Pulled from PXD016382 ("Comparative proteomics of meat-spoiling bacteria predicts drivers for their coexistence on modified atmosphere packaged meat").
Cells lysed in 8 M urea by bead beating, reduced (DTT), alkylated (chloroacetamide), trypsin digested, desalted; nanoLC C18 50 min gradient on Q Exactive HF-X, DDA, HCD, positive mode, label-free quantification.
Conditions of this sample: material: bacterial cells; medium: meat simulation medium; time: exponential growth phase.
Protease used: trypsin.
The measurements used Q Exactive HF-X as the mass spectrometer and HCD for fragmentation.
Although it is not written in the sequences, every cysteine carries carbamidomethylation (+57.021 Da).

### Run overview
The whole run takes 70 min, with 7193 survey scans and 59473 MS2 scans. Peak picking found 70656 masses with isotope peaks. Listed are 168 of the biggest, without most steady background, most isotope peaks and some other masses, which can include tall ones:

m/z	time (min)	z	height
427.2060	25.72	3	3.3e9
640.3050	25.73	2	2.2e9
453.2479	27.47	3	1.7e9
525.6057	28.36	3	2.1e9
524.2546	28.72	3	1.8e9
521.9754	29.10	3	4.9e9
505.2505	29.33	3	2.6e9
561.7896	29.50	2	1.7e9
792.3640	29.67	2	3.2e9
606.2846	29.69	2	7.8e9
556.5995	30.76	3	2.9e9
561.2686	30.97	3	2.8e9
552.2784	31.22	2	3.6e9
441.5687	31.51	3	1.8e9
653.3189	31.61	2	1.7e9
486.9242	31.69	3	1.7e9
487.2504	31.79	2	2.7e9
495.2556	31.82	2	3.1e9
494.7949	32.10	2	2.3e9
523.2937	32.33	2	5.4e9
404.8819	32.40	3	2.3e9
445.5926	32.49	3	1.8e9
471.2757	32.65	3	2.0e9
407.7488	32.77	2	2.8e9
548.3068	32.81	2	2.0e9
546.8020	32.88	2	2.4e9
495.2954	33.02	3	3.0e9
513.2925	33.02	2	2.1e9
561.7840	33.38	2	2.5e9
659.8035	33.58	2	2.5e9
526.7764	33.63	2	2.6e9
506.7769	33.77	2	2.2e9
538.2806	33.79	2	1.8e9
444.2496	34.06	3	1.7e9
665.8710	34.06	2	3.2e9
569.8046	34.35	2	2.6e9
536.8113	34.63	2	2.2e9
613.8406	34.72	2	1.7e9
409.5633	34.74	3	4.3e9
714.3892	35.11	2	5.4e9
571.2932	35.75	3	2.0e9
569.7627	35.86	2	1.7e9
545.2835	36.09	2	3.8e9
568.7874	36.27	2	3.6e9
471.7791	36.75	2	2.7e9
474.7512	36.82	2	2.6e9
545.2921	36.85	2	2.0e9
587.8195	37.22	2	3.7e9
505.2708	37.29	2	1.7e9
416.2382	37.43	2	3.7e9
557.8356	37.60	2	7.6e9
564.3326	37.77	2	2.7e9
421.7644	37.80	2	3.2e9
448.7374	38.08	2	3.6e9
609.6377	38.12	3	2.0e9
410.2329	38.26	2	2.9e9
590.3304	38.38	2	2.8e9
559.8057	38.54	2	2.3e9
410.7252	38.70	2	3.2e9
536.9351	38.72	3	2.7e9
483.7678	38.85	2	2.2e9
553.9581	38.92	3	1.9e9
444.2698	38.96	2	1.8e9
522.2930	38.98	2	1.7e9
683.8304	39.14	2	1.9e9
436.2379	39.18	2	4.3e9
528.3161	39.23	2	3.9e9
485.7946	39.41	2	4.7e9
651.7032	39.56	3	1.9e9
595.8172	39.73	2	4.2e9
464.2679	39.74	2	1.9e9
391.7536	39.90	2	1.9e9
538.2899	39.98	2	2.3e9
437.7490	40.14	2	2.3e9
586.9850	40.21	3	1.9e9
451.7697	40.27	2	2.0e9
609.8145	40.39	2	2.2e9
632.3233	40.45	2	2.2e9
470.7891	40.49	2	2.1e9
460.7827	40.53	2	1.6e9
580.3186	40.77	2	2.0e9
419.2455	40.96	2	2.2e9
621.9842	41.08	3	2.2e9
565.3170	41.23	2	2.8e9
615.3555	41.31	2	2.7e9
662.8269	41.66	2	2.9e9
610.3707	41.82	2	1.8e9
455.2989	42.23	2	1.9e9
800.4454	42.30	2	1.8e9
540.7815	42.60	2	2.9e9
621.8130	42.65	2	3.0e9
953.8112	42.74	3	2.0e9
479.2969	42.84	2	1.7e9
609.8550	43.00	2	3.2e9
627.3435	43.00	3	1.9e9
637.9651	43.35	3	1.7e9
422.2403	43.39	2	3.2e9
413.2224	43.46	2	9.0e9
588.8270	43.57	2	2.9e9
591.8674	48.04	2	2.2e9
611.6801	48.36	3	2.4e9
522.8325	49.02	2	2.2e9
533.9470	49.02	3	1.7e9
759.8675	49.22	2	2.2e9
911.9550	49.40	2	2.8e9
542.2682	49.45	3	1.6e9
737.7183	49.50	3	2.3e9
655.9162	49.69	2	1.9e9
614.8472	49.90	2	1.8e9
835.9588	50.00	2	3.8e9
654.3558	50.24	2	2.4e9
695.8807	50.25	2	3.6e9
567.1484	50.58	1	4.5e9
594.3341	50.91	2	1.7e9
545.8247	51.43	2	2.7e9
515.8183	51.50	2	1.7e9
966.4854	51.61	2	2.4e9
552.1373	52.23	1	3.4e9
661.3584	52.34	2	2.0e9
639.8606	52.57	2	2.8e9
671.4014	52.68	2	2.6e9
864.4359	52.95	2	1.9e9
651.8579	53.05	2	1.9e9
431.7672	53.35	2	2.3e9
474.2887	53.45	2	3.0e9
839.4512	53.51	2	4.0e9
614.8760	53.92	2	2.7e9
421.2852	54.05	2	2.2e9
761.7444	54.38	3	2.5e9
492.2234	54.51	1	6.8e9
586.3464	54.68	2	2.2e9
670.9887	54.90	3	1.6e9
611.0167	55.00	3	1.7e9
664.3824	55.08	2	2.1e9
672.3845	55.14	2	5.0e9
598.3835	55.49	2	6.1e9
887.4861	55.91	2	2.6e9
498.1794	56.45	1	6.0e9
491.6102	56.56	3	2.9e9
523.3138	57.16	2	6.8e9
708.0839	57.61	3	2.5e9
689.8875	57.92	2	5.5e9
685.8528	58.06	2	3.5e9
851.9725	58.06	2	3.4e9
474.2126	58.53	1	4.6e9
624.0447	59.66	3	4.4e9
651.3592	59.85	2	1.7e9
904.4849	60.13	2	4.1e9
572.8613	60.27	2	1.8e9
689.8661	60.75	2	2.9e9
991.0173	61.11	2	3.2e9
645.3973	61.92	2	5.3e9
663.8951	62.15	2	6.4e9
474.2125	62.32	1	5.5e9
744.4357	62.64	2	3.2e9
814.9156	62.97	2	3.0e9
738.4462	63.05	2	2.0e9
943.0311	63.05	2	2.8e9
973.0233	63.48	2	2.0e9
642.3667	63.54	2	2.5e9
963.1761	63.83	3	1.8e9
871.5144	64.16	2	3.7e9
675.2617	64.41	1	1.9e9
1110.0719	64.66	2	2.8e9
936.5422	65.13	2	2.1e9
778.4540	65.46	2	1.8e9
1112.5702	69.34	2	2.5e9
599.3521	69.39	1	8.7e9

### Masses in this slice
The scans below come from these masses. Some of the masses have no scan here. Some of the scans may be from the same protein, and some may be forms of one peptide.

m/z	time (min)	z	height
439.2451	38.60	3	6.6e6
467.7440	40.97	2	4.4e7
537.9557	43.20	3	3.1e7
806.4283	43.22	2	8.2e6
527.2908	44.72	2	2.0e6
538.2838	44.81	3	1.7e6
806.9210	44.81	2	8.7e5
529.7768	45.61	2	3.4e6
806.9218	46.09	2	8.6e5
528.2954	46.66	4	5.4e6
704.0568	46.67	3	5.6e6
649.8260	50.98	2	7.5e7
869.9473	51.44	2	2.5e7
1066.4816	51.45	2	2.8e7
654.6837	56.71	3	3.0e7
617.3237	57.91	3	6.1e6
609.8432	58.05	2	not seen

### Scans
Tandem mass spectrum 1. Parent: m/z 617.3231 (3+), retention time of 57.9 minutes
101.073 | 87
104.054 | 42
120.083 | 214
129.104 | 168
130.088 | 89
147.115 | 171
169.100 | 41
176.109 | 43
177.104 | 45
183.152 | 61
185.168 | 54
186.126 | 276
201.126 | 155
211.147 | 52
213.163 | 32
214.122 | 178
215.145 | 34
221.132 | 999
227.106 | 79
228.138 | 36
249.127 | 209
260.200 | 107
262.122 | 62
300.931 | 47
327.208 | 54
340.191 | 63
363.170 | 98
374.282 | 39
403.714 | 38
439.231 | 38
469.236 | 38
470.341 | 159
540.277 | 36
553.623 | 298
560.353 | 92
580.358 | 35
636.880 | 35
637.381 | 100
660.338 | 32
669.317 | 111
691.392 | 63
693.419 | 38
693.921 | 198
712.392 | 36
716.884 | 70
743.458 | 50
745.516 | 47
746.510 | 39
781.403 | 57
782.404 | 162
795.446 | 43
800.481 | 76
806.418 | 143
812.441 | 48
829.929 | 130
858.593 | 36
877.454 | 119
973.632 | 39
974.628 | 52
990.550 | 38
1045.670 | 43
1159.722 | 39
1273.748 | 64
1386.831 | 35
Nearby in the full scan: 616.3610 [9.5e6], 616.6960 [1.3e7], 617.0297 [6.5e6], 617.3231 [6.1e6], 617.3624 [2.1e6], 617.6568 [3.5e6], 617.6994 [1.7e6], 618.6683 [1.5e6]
Assignment: not identified

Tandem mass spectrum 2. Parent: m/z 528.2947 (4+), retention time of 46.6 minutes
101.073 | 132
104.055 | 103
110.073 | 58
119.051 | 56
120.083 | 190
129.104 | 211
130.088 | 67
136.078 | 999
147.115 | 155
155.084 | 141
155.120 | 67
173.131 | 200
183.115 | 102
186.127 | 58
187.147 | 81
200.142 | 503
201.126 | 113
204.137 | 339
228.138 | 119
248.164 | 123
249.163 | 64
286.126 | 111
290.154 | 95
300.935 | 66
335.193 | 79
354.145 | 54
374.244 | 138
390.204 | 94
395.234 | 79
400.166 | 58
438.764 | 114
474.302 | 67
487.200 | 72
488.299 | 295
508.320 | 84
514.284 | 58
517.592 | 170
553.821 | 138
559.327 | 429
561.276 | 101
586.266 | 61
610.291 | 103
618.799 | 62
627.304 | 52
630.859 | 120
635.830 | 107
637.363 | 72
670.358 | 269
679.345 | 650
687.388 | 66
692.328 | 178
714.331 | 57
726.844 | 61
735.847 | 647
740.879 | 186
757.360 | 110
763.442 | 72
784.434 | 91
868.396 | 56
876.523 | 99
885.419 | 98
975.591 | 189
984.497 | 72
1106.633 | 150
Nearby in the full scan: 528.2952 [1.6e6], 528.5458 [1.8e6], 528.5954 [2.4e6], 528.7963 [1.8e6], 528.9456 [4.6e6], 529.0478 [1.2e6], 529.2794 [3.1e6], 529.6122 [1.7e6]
Assignment: LYLHHVLVMPGYQGQGLGK (99%)
Protein: GNAT family N-acetyltransferase (MX635_06315, A0AAW8RCP5)
Peak identities:
mz,ion
147.115,y1
204.137,y2
374.244,y4
559.327,y6
687.388,y7
763.442,b6
876.523,b7
438.764,b7²⁺
975.591,b8
488.299,b8²⁺
1106.633,b9
553.821,b9²⁺
630.859,b11²⁺
129.104,y1-H2O
130.088,y1-NH3
186.127,y2-H2O
670.358,y7-NH3
249.163,a2
228.138,GLG internal
286.126,MPG internal
101.073,imm Q
104.055,imm M
110.073,imm H
136.078,imm Y
Likely also present: ISFDHVQFGYGEGK [z=3] - b2 201.126, y4 390.204, y6 610.291, y7 757.360, y8 885.419, y9 984.497

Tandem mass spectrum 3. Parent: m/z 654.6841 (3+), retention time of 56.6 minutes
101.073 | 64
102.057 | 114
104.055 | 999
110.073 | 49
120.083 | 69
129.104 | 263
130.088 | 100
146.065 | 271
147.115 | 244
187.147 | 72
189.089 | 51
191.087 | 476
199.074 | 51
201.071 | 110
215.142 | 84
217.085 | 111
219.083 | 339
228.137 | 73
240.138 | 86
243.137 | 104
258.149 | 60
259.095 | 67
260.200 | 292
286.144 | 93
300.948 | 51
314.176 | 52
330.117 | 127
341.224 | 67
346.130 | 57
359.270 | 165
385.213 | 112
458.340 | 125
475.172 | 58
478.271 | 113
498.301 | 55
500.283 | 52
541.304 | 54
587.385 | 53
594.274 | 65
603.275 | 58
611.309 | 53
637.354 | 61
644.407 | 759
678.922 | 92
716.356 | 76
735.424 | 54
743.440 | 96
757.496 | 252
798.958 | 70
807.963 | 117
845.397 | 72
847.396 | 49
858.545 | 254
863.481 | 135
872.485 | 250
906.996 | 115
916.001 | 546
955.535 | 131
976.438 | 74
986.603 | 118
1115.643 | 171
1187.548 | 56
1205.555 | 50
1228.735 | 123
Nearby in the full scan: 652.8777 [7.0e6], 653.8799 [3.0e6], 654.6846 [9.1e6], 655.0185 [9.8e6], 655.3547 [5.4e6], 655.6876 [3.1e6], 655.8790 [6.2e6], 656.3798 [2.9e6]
Assignment: MSEEEKLEQTIGEVVIK (99%)
Protein: Arginine repressor (argR, A0A2R7ZZ43)
Peak identities:
mz,ion
147.115,y1
260.200,y2
359.270,y3
458.340,y4
587.385,y5
644.407,y6
757.496,y7
858.545,y8
986.603,y9
1115.643,y10
1228.735,y11
678.922,y12²⁺
743.440,y13²⁺
807.963,y14²⁺
872.485,y15²⁺
916.001,y16²⁺
219.083,b2
847.396,b7
976.438,b8
1205.555,b10
603.275,b10²⁺
129.104,y1-H2O
130.088,y1-NH3
798.958,y14-H2O²⁺
863.481,y15-H2O²⁺
906.996,y16-H2O²⁺
201.071,b2-H2O
330.117,b3-H2O
1187.548,b10-H2O
594.274,b10-H2O²⁺
191.087,a2
187.147,TI-CO internal
189.089,SE-CO internal
199.074,SE-H2O internal
215.142,TI internal
217.085,SE internal
240.138,EK-H2O internal
243.137,LE internal
258.149,EK internal
259.095,EE internal
286.144,GEV internal
346.130,SEE internal
385.213,GEVV internal
475.172,SEEE internal
101.073,imm Q
102.057,imm E
104.055,imm M

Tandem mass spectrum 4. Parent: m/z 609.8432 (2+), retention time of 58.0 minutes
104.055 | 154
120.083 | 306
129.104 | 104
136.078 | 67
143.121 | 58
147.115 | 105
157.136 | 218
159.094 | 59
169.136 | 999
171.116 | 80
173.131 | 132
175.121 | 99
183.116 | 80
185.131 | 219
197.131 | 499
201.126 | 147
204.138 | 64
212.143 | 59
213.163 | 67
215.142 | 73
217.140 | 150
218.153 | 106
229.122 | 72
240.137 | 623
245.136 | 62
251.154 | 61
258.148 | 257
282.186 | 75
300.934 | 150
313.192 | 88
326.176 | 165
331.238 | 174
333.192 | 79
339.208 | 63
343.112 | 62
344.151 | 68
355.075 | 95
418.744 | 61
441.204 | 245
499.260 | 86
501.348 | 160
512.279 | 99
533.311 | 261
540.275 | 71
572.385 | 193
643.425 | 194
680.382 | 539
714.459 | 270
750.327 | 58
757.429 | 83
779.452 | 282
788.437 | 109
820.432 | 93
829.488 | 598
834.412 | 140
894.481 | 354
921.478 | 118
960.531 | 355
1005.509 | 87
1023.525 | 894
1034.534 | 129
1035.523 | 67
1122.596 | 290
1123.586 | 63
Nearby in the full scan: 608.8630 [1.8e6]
Assignment: GSIMDAAAGLLAK with an M+1 precursor (99%)
Protein: Prephenate dehydrogenase (CKN69_05000, A0A7Z8D0A8)
Peak identities:
mz,ion
147.115,y1
218.153,y2
331.238,y3
501.348,y5
572.385,y6
643.425,y7
714.459,y8
829.488,y9
960.531,y10
258.148,b3
129.104,y1-H2O
201.126,y2-NH3
240.137,b3-H2O
313.192,AAGL internal
104.055,imm M

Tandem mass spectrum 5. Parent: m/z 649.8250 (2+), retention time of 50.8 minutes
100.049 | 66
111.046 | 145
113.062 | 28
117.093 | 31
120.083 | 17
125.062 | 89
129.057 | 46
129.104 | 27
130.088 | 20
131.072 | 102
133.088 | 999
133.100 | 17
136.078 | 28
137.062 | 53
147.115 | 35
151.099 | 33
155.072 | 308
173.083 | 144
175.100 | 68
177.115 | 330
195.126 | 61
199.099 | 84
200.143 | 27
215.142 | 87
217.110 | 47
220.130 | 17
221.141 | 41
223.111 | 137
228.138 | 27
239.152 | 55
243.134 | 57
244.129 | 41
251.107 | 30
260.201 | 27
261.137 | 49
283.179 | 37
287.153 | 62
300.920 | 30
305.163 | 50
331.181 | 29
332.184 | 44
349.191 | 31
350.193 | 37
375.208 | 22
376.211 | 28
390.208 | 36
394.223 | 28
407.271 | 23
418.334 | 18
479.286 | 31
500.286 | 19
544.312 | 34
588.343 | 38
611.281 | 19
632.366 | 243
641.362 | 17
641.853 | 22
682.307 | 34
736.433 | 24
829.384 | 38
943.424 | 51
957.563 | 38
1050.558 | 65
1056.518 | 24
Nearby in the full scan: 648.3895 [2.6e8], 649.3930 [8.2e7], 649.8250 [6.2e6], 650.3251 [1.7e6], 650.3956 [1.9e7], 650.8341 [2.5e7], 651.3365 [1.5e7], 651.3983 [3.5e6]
Assignment: ELLNFADDYAK (90%)
Protein: GNAT family N-acetyltransferase (MX635_06315, A0AAW8RCP5)
Peak identities:
mz,ion
147.115,y1
611.281,y5
682.307,y6
829.384,y7
943.424,y8
1056.518,y9
243.134,b2
129.104,y1-H2O
130.088,y1-NH3
200.143,y2-H2O
215.142,a2
120.083,imm F
136.078,imm Y

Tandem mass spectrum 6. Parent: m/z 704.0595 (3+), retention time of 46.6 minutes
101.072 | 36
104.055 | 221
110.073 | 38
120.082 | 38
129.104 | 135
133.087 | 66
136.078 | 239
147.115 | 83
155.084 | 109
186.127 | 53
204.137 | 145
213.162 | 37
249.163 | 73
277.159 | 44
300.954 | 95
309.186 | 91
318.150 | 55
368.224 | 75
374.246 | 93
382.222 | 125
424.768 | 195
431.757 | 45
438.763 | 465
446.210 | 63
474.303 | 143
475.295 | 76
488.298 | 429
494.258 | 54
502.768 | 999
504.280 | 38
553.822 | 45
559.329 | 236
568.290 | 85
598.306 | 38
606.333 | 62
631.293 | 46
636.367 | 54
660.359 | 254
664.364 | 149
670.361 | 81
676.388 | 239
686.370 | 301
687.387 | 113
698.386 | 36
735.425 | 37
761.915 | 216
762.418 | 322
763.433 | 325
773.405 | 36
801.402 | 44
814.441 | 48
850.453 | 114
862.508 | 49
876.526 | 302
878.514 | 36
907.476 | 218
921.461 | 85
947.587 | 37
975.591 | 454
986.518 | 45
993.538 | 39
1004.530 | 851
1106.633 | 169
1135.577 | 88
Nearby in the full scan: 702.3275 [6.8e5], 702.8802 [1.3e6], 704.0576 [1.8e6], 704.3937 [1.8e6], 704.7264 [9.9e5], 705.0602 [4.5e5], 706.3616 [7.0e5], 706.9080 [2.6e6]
Same neutral mass as scan 2, at another charge and at about the same time. Recurring here: that scan's b8²⁺, b9, b9²⁺, y1, y2, y4, y6 and y7.
Assignment: LYLHHVLVMPGYQGQGLGK (99%)
Protein: GNAT family N-acetyltransferase (MX635_06315, A0AAW8RCP5)
Peak identities:
mz,ion
147.115,y1
204.137,y2
374.246,y4
559.329,y6
687.387,y7
850.453,y8
907.476,y9
1004.530,y10
502.768,y10²⁺
1135.577,y11
568.290,y11²⁺
277.159,b2
664.364,b5
763.433,b6
382.222,b6²⁺
876.526,b7
438.763,b7²⁺
975.591,b8
488.298,b8²⁺
1106.633,b9
553.822,b9²⁺
129.104,y1-H2O
186.127,y2-H2O
670.361,y7-NH3
494.258,y10-NH3²⁺
249.163,a2
636.367,a5
698.386,prec-NH3³⁺
155.084,PG internal
213.162,VL internal
318.150,PGY internal
446.210,PGYQ internal
631.293,PGYQGQ internal
101.072,imm Q
104.055,imm M
110.073,imm H
136.078,imm Y

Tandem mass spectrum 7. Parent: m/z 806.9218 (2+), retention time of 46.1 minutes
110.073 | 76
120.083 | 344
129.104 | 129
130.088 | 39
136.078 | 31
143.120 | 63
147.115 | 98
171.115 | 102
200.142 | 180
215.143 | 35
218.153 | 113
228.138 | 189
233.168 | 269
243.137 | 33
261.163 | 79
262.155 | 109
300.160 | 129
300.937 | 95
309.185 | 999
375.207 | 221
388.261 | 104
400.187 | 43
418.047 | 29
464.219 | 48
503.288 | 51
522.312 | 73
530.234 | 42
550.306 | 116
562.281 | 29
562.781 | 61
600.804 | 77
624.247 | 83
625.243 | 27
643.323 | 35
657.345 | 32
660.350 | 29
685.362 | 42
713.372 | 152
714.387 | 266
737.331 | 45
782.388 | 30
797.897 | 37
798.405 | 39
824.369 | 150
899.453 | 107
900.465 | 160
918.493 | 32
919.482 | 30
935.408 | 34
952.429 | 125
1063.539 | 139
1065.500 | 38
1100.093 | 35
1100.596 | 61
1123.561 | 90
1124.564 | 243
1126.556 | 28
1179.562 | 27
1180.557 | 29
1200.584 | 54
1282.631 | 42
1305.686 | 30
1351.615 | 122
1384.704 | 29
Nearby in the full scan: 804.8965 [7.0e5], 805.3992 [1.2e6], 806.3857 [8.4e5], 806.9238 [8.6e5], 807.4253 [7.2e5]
Assignment: AVELHYWPNN(deam)GIAK (98%)
Protein: GNAT family N-acetyltransferase (MX635_06315, A0AAW8RCP5)
Peak identities:
mz,ion
147.115,y1
218.153,y2
388.261,y4
503.288,y5
714.387,y7
900.465,y8
1063.539,y9
600.804,y10²⁺
657.345,y11²⁺
171.115,b2
300.160,b3
550.306,b5
713.372,b6
899.453,b7
129.104,y1-H2O
130.088,y1-NH3
200.142,y2-H2O
143.120,a2
522.312,a5
798.405,prec-NH3²⁺
400.187,NN(deam)GI internal
110.073,imm H
136.078,imm Y

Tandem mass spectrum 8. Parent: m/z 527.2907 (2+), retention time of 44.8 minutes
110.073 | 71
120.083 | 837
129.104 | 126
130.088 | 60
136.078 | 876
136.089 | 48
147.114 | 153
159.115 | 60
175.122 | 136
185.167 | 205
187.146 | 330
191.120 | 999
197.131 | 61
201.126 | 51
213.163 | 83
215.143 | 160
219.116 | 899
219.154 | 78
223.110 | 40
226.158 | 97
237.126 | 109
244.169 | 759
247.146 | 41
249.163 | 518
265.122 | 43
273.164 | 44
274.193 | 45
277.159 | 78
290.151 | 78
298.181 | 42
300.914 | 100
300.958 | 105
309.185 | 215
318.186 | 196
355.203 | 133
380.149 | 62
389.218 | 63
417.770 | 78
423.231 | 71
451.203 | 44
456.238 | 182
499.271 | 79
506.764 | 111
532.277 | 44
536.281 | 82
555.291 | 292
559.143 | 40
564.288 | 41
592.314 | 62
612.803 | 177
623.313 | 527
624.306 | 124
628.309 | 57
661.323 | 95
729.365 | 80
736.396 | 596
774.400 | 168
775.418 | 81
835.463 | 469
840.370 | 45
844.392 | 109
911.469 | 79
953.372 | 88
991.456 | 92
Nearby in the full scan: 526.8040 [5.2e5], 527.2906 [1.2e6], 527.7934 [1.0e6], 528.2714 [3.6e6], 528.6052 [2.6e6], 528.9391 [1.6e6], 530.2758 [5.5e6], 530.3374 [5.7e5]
Assignment: AFVISYEPK (99%)
Protein: UPF0316 protein CKN69_01605 (CKN69_01605, A0A2R7ZYN0)
Peak identities:
mz,ion
147.114,y1
244.169,y2
536.281,y4
623.313,y5
736.396,y6
835.463,y7
219.116,b2
318.186,b3
129.104,y1-H2O
130.088,y1-NH3
226.158,y2-H2O
355.203,y3-H2O
191.120,a2
185.167,VI-CO internal
201.126,IS internal
213.163,VI internal
219.154,FV-CO internal
247.146,FV internal
380.149,SYE internal
120.083,imm F
136.078,imm Y

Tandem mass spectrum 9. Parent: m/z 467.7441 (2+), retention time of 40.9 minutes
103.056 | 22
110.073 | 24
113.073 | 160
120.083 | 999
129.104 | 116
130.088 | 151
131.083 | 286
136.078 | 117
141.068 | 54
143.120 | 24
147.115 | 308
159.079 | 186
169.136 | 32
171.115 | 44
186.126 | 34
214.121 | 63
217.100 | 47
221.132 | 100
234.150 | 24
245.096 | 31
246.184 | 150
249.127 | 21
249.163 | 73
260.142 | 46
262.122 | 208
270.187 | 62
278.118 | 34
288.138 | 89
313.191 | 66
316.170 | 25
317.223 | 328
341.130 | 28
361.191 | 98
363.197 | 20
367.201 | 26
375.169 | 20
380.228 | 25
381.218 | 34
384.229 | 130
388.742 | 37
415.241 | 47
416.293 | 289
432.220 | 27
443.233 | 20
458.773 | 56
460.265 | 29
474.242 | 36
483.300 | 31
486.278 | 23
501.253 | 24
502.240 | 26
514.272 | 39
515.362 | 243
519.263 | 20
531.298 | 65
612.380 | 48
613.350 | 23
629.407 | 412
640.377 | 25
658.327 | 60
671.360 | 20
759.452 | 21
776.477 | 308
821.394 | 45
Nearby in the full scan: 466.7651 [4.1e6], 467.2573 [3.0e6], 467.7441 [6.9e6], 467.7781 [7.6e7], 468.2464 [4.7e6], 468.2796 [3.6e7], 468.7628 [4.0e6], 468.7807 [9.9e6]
Assignment: LYNYFSK (75%)
Protein: Arginine repressor (argR, A0A2R7ZZ43), if the peptide is right
Peak identities:
mz,ion
147.115,y1
234.150,y2
381.218,y3
658.327,y5
821.394,y6
129.104,y1-H2O
130.088,y1-NH3
249.163,a2
120.083,imm F
136.078,imm Y
Likely also present: GTFNVVAVK [z=2] - b2 159.079, y2 246.184, y3 317.223, y4 416.293, y5 515.362, b5 519.263, y6 629.407, y7 776.477

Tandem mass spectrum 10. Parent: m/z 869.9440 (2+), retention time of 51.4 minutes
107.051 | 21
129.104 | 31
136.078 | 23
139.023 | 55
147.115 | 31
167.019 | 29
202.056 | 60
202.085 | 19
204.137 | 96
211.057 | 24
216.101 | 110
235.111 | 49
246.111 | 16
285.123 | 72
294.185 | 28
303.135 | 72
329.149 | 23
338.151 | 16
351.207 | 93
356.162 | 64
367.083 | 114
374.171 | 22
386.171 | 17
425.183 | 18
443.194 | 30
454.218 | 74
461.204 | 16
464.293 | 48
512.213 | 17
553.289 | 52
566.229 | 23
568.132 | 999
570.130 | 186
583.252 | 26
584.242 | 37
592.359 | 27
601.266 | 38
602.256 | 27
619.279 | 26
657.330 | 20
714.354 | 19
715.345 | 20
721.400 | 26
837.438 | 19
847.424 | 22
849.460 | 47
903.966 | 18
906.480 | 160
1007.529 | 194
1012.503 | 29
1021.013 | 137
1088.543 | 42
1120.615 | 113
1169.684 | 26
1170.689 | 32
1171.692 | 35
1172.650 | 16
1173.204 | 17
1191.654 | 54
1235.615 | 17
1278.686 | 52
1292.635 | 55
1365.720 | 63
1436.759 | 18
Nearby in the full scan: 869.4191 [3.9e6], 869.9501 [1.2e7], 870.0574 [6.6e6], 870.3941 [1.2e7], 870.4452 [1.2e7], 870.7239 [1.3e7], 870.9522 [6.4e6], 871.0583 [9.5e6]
Assignment: TNSASSALTGGAEQLFGK (99%)
Protein: Protein-export membrane protein SecG (secG, A0A2R7ZYT2)
Peak identities:
mz,ion
147.115,y1
204.137,y2
351.207,y3
464.293,y4
592.359,y5
721.400,y6
849.460,y8
906.480,y9
1007.529,y10
1120.615,y11
1191.654,y12
1278.686,y13
1365.720,y14
1436.759,y15
216.101,b2
303.135,b3
374.171,b4
461.204,b5
619.279,b7
129.104,y1-H2O
285.123,b3-H2O
356.162,b4-H2O
443.194,b5-H2O
601.266,b7-H2O
602.256,b7-NH3
714.354,b8-H2O
246.111,SAS internal
329.149,AEQ internal
386.171,GAEQ internal

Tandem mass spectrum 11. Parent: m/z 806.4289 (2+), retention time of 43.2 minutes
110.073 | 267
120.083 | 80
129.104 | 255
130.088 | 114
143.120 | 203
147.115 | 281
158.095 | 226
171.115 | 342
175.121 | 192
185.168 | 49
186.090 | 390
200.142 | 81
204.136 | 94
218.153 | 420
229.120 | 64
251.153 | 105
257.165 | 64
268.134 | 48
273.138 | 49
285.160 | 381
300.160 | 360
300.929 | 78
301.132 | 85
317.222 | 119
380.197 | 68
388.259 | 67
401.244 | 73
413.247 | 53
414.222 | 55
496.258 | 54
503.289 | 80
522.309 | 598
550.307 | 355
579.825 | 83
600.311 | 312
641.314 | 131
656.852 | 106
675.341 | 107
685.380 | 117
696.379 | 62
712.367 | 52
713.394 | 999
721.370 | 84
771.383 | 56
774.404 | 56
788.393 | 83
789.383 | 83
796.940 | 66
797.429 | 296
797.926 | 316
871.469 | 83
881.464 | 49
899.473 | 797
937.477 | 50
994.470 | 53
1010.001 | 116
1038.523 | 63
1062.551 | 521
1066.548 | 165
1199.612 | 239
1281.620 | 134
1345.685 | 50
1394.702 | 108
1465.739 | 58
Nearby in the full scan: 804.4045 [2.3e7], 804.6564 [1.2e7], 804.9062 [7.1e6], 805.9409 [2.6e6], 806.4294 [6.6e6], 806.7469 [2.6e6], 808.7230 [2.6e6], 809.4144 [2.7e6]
Compared with scan 7, this peptide measures about 0.99 Da lighter. Recurring here: scan 7's b2, b3, b5, y1, y2 and y4. Shifted by that mass, divided by the ion's charge: scan 7's y9 to 1062.551, y10²⁺ to 600.311, y11²⁺ to 656.852.
Assignment: AVELHYWPNNGIAK (99%)
Protein: GNAT family N-acetyltransferase (MX635_06315, A0AAW8RCP5)
Peak identities:
mz,ion
147.115,y1
218.153,y2
388.259,y4
1062.551,y9
1199.612,y10
600.311,y10²⁺
656.852,y11²⁺
721.370,y12²⁺
171.115,b2
300.160,b3
413.247,b4
550.307,b5
1281.620,b11
641.314,b11²⁺
1394.702,b12
1465.739,b13
129.104,y1-H2O
130.088,y1-NH3
200.142,y2-H2O
696.379,y7-NH3
712.367,y12-H2O²⁺
143.120,a2
522.309,a5
797.429,prec-H2O²⁺
229.120,VE internal
251.153,LH internal
273.138,HY-CO internal
301.132,HY internal
380.197,ELH internal
414.222,LHY internal
496.258,PNNGI internal
110.073,imm H
797.926,prec-H2O²⁺ iso1
Likely also present: NAVIDEDSKVGHLTYVGDADLGK [z=3] - b2 186.090, y2 204.136, b3 285.160, y3 317.222, y5 503.289, y7 675.341, y8 774.404, y9 937.477, y10 1038.523, y13 1345.685

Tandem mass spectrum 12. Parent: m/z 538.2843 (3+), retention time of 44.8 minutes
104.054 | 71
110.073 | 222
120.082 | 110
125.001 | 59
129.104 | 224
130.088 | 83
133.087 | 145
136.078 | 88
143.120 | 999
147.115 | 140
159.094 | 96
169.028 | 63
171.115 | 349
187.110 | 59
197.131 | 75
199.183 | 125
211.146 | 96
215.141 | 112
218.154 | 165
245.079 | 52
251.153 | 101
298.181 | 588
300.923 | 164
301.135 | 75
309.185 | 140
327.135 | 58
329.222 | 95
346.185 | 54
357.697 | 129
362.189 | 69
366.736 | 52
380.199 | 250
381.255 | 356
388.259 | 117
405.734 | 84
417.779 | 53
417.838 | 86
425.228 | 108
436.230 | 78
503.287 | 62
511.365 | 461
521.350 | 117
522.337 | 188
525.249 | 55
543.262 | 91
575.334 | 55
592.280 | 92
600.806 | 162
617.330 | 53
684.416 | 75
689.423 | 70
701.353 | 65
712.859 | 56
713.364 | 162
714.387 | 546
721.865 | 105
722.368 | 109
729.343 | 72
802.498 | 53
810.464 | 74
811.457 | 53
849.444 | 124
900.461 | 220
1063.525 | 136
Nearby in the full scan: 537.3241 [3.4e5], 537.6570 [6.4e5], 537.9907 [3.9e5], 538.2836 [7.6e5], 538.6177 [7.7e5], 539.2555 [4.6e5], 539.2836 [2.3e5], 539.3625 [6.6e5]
Same neutral mass as scan 7, in a different charge state. Shared peaks include that scan's y1, y2, y4, y5, y7, y8, y9 and y10²⁺.
Assignment: AVELHYWPNN(deam)GIAK (98%)
Protein: GNAT family N-acetyltransferase (MX635_06315, A0AAW8RCP5)
Peak identities:
mz,ion
147.115,y1
218.154,y2
388.259,y4
503.287,y5
617.330,y6
714.387,y7
357.697,y7²⁺
900.461,y8
1063.525,y9
600.806,y10²⁺
721.865,y12²⁺
171.115,b2
713.364,b6
129.104,y1-H2O
130.088,y1-NH3
592.280,y10-NH3²⁺
712.859,y12-H2O²⁺
143.120,a2
251.153,LH internal
301.135,HY internal
327.135,PNN(deam) internal
362.189,ELH-H2O internal
380.199,ELH internal
543.262,ELHY internal
110.073,imm H
136.078,imm Y
159.094,imm W
722.368,y12²⁺ iso1

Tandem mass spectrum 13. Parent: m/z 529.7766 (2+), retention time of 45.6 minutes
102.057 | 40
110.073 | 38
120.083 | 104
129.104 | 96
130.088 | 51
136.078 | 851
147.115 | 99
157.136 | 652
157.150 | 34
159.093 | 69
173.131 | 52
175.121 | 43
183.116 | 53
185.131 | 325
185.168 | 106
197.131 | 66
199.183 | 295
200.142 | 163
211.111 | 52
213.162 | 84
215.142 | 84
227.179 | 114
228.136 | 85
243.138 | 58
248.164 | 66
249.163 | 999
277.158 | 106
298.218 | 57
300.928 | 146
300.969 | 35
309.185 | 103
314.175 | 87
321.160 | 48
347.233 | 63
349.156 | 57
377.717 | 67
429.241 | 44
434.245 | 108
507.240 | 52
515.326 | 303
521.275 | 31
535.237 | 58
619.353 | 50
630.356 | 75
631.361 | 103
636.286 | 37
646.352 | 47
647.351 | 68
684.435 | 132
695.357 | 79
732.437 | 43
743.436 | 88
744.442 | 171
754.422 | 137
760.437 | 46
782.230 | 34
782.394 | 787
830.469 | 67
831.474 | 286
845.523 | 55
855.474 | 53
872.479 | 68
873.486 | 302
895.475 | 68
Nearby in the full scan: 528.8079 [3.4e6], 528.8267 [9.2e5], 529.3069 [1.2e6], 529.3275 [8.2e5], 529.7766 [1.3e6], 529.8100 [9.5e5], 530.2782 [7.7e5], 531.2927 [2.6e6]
Assignment: YISGGFWTK (99%)
Protein: UPF0316 protein CKN69_01605 (CKN69_01605, A0A2R7ZYN0)
Peak identities:
mz,ion
147.115,y1
248.164,y2
434.245,y3
695.357,y6
782.394,y7
895.475,y8
277.158,b2
129.104,y1-H2O
130.088,y1-NH3
249.163,a2
349.156,SGGF internal
120.083,imm F
136.078,imm Y
159.093,imm W
Likely also present: ALEIDPASIK [z=2] - b2 185.131, b3 314.175, y3 347.233, y5 515.326, y6 630.356, y7 743.436, y8 872.479

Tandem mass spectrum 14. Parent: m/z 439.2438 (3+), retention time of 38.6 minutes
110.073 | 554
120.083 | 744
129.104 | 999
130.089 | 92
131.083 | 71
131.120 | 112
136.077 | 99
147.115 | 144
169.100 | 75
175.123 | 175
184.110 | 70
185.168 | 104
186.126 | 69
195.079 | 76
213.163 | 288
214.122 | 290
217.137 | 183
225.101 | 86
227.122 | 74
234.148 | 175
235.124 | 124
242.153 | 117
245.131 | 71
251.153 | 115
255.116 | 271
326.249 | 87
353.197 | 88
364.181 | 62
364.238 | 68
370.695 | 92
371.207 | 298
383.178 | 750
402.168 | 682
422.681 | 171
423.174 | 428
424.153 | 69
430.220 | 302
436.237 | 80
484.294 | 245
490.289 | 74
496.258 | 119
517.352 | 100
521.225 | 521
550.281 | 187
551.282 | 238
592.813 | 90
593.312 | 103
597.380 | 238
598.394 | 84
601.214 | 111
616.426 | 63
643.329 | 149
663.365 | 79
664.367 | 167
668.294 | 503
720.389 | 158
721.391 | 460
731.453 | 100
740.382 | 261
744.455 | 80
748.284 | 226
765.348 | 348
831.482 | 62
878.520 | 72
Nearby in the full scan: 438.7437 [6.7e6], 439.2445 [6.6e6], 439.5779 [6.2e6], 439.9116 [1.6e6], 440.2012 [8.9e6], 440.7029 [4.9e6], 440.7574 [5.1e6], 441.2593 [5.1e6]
Assignment: IQENSFLLHSK (99%)
Protein: Mga helix-turn-helix domain-containing protein (CKN69_03210, A0A7Z8D0V1)
Peak identities:
mz,ion
147.115,y1
234.148,y2
371.207,y3
484.294,y4
597.380,y5
744.455,y6
831.482,y7
242.153,b2
129.104,y1-H2O
130.089,y1-NH3
353.197,y3-H2O
592.813,y10-H2O²⁺
593.312,y10-NH3²⁺
364.238,LLH internal
110.073,imm H
120.083,imm F

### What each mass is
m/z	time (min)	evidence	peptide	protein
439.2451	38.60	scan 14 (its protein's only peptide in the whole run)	IQENSFLLHSK	Mga helix-turn-helix domain-containing protein (A0A7Z8D0V1) (rests on one peptide)
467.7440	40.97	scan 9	LYNYFSK (uncertain)	argR, if the peptide is right
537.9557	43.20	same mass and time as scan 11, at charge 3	AVELHYWPNNGIAK	GNAT family N-acetyltransferase (A0AAW8RCP5)
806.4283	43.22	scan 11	AVELHYWPNNGIAK	GNAT family N-acetyltransferase (A0AAW8RCP5)
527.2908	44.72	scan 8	AFVISYEPK	UPF0316 protein CKN69_01605 (A0A2R7ZYN0)
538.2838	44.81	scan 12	AVELHYWPNN(deam)GIAK	GNAT family N-acetyltransferase (A0AAW8RCP5)
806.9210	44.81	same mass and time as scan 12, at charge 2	AVELHYWPNN(deam)GIAK	GNAT family N-acetyltransferase (A0AAW8RCP5)
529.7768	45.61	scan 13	YISGGFWTK	UPF0316 protein CKN69_01605 (A0A2R7ZYN0)
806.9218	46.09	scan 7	AVELHYWPNN(deam)GIAK	GNAT family N-acetyltransferase (A0AAW8RCP5)
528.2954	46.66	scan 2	LYLHHVLVMPGYQGQGLGK	GNAT family N-acetyltransferase (A0AAW8RCP5)
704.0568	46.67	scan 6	LYLHHVLVMPGYQGQGLGK	GNAT family N-acetyltransferase (A0AAW8RCP5)
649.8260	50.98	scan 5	ELLNFADDYAK	GNAT family N-acetyltransferase (A0AAW8RCP5)
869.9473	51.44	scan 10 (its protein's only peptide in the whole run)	TNSASSALTGGAEQLFGK	secG (rests on one peptide)
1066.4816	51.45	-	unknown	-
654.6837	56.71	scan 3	MSEEEKLEQTIGEVVIK	argR
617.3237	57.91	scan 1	unknown	-
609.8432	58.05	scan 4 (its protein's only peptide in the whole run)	GSIMDAAAGLLAK with an M+1 precursor	Prephenate dehydrogenase (A0A7Z8D0A8) (rests on one peptide)

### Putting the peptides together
- Scans 2, 5, 6, 7, 11 and 12: 3 peptides of GNAT family N-acetyltransferase (MX635_06315, A0AAW8RCP5). These scans cover residues 89-118 and 124-137 of its 156 residues.
- Scans 8 and 13: 2 peptides of UPF0316 protein CKN69_01605 (CKN69_01605, A0A2R7ZYN0). These scans cover residues 153-170 of its 181 residues.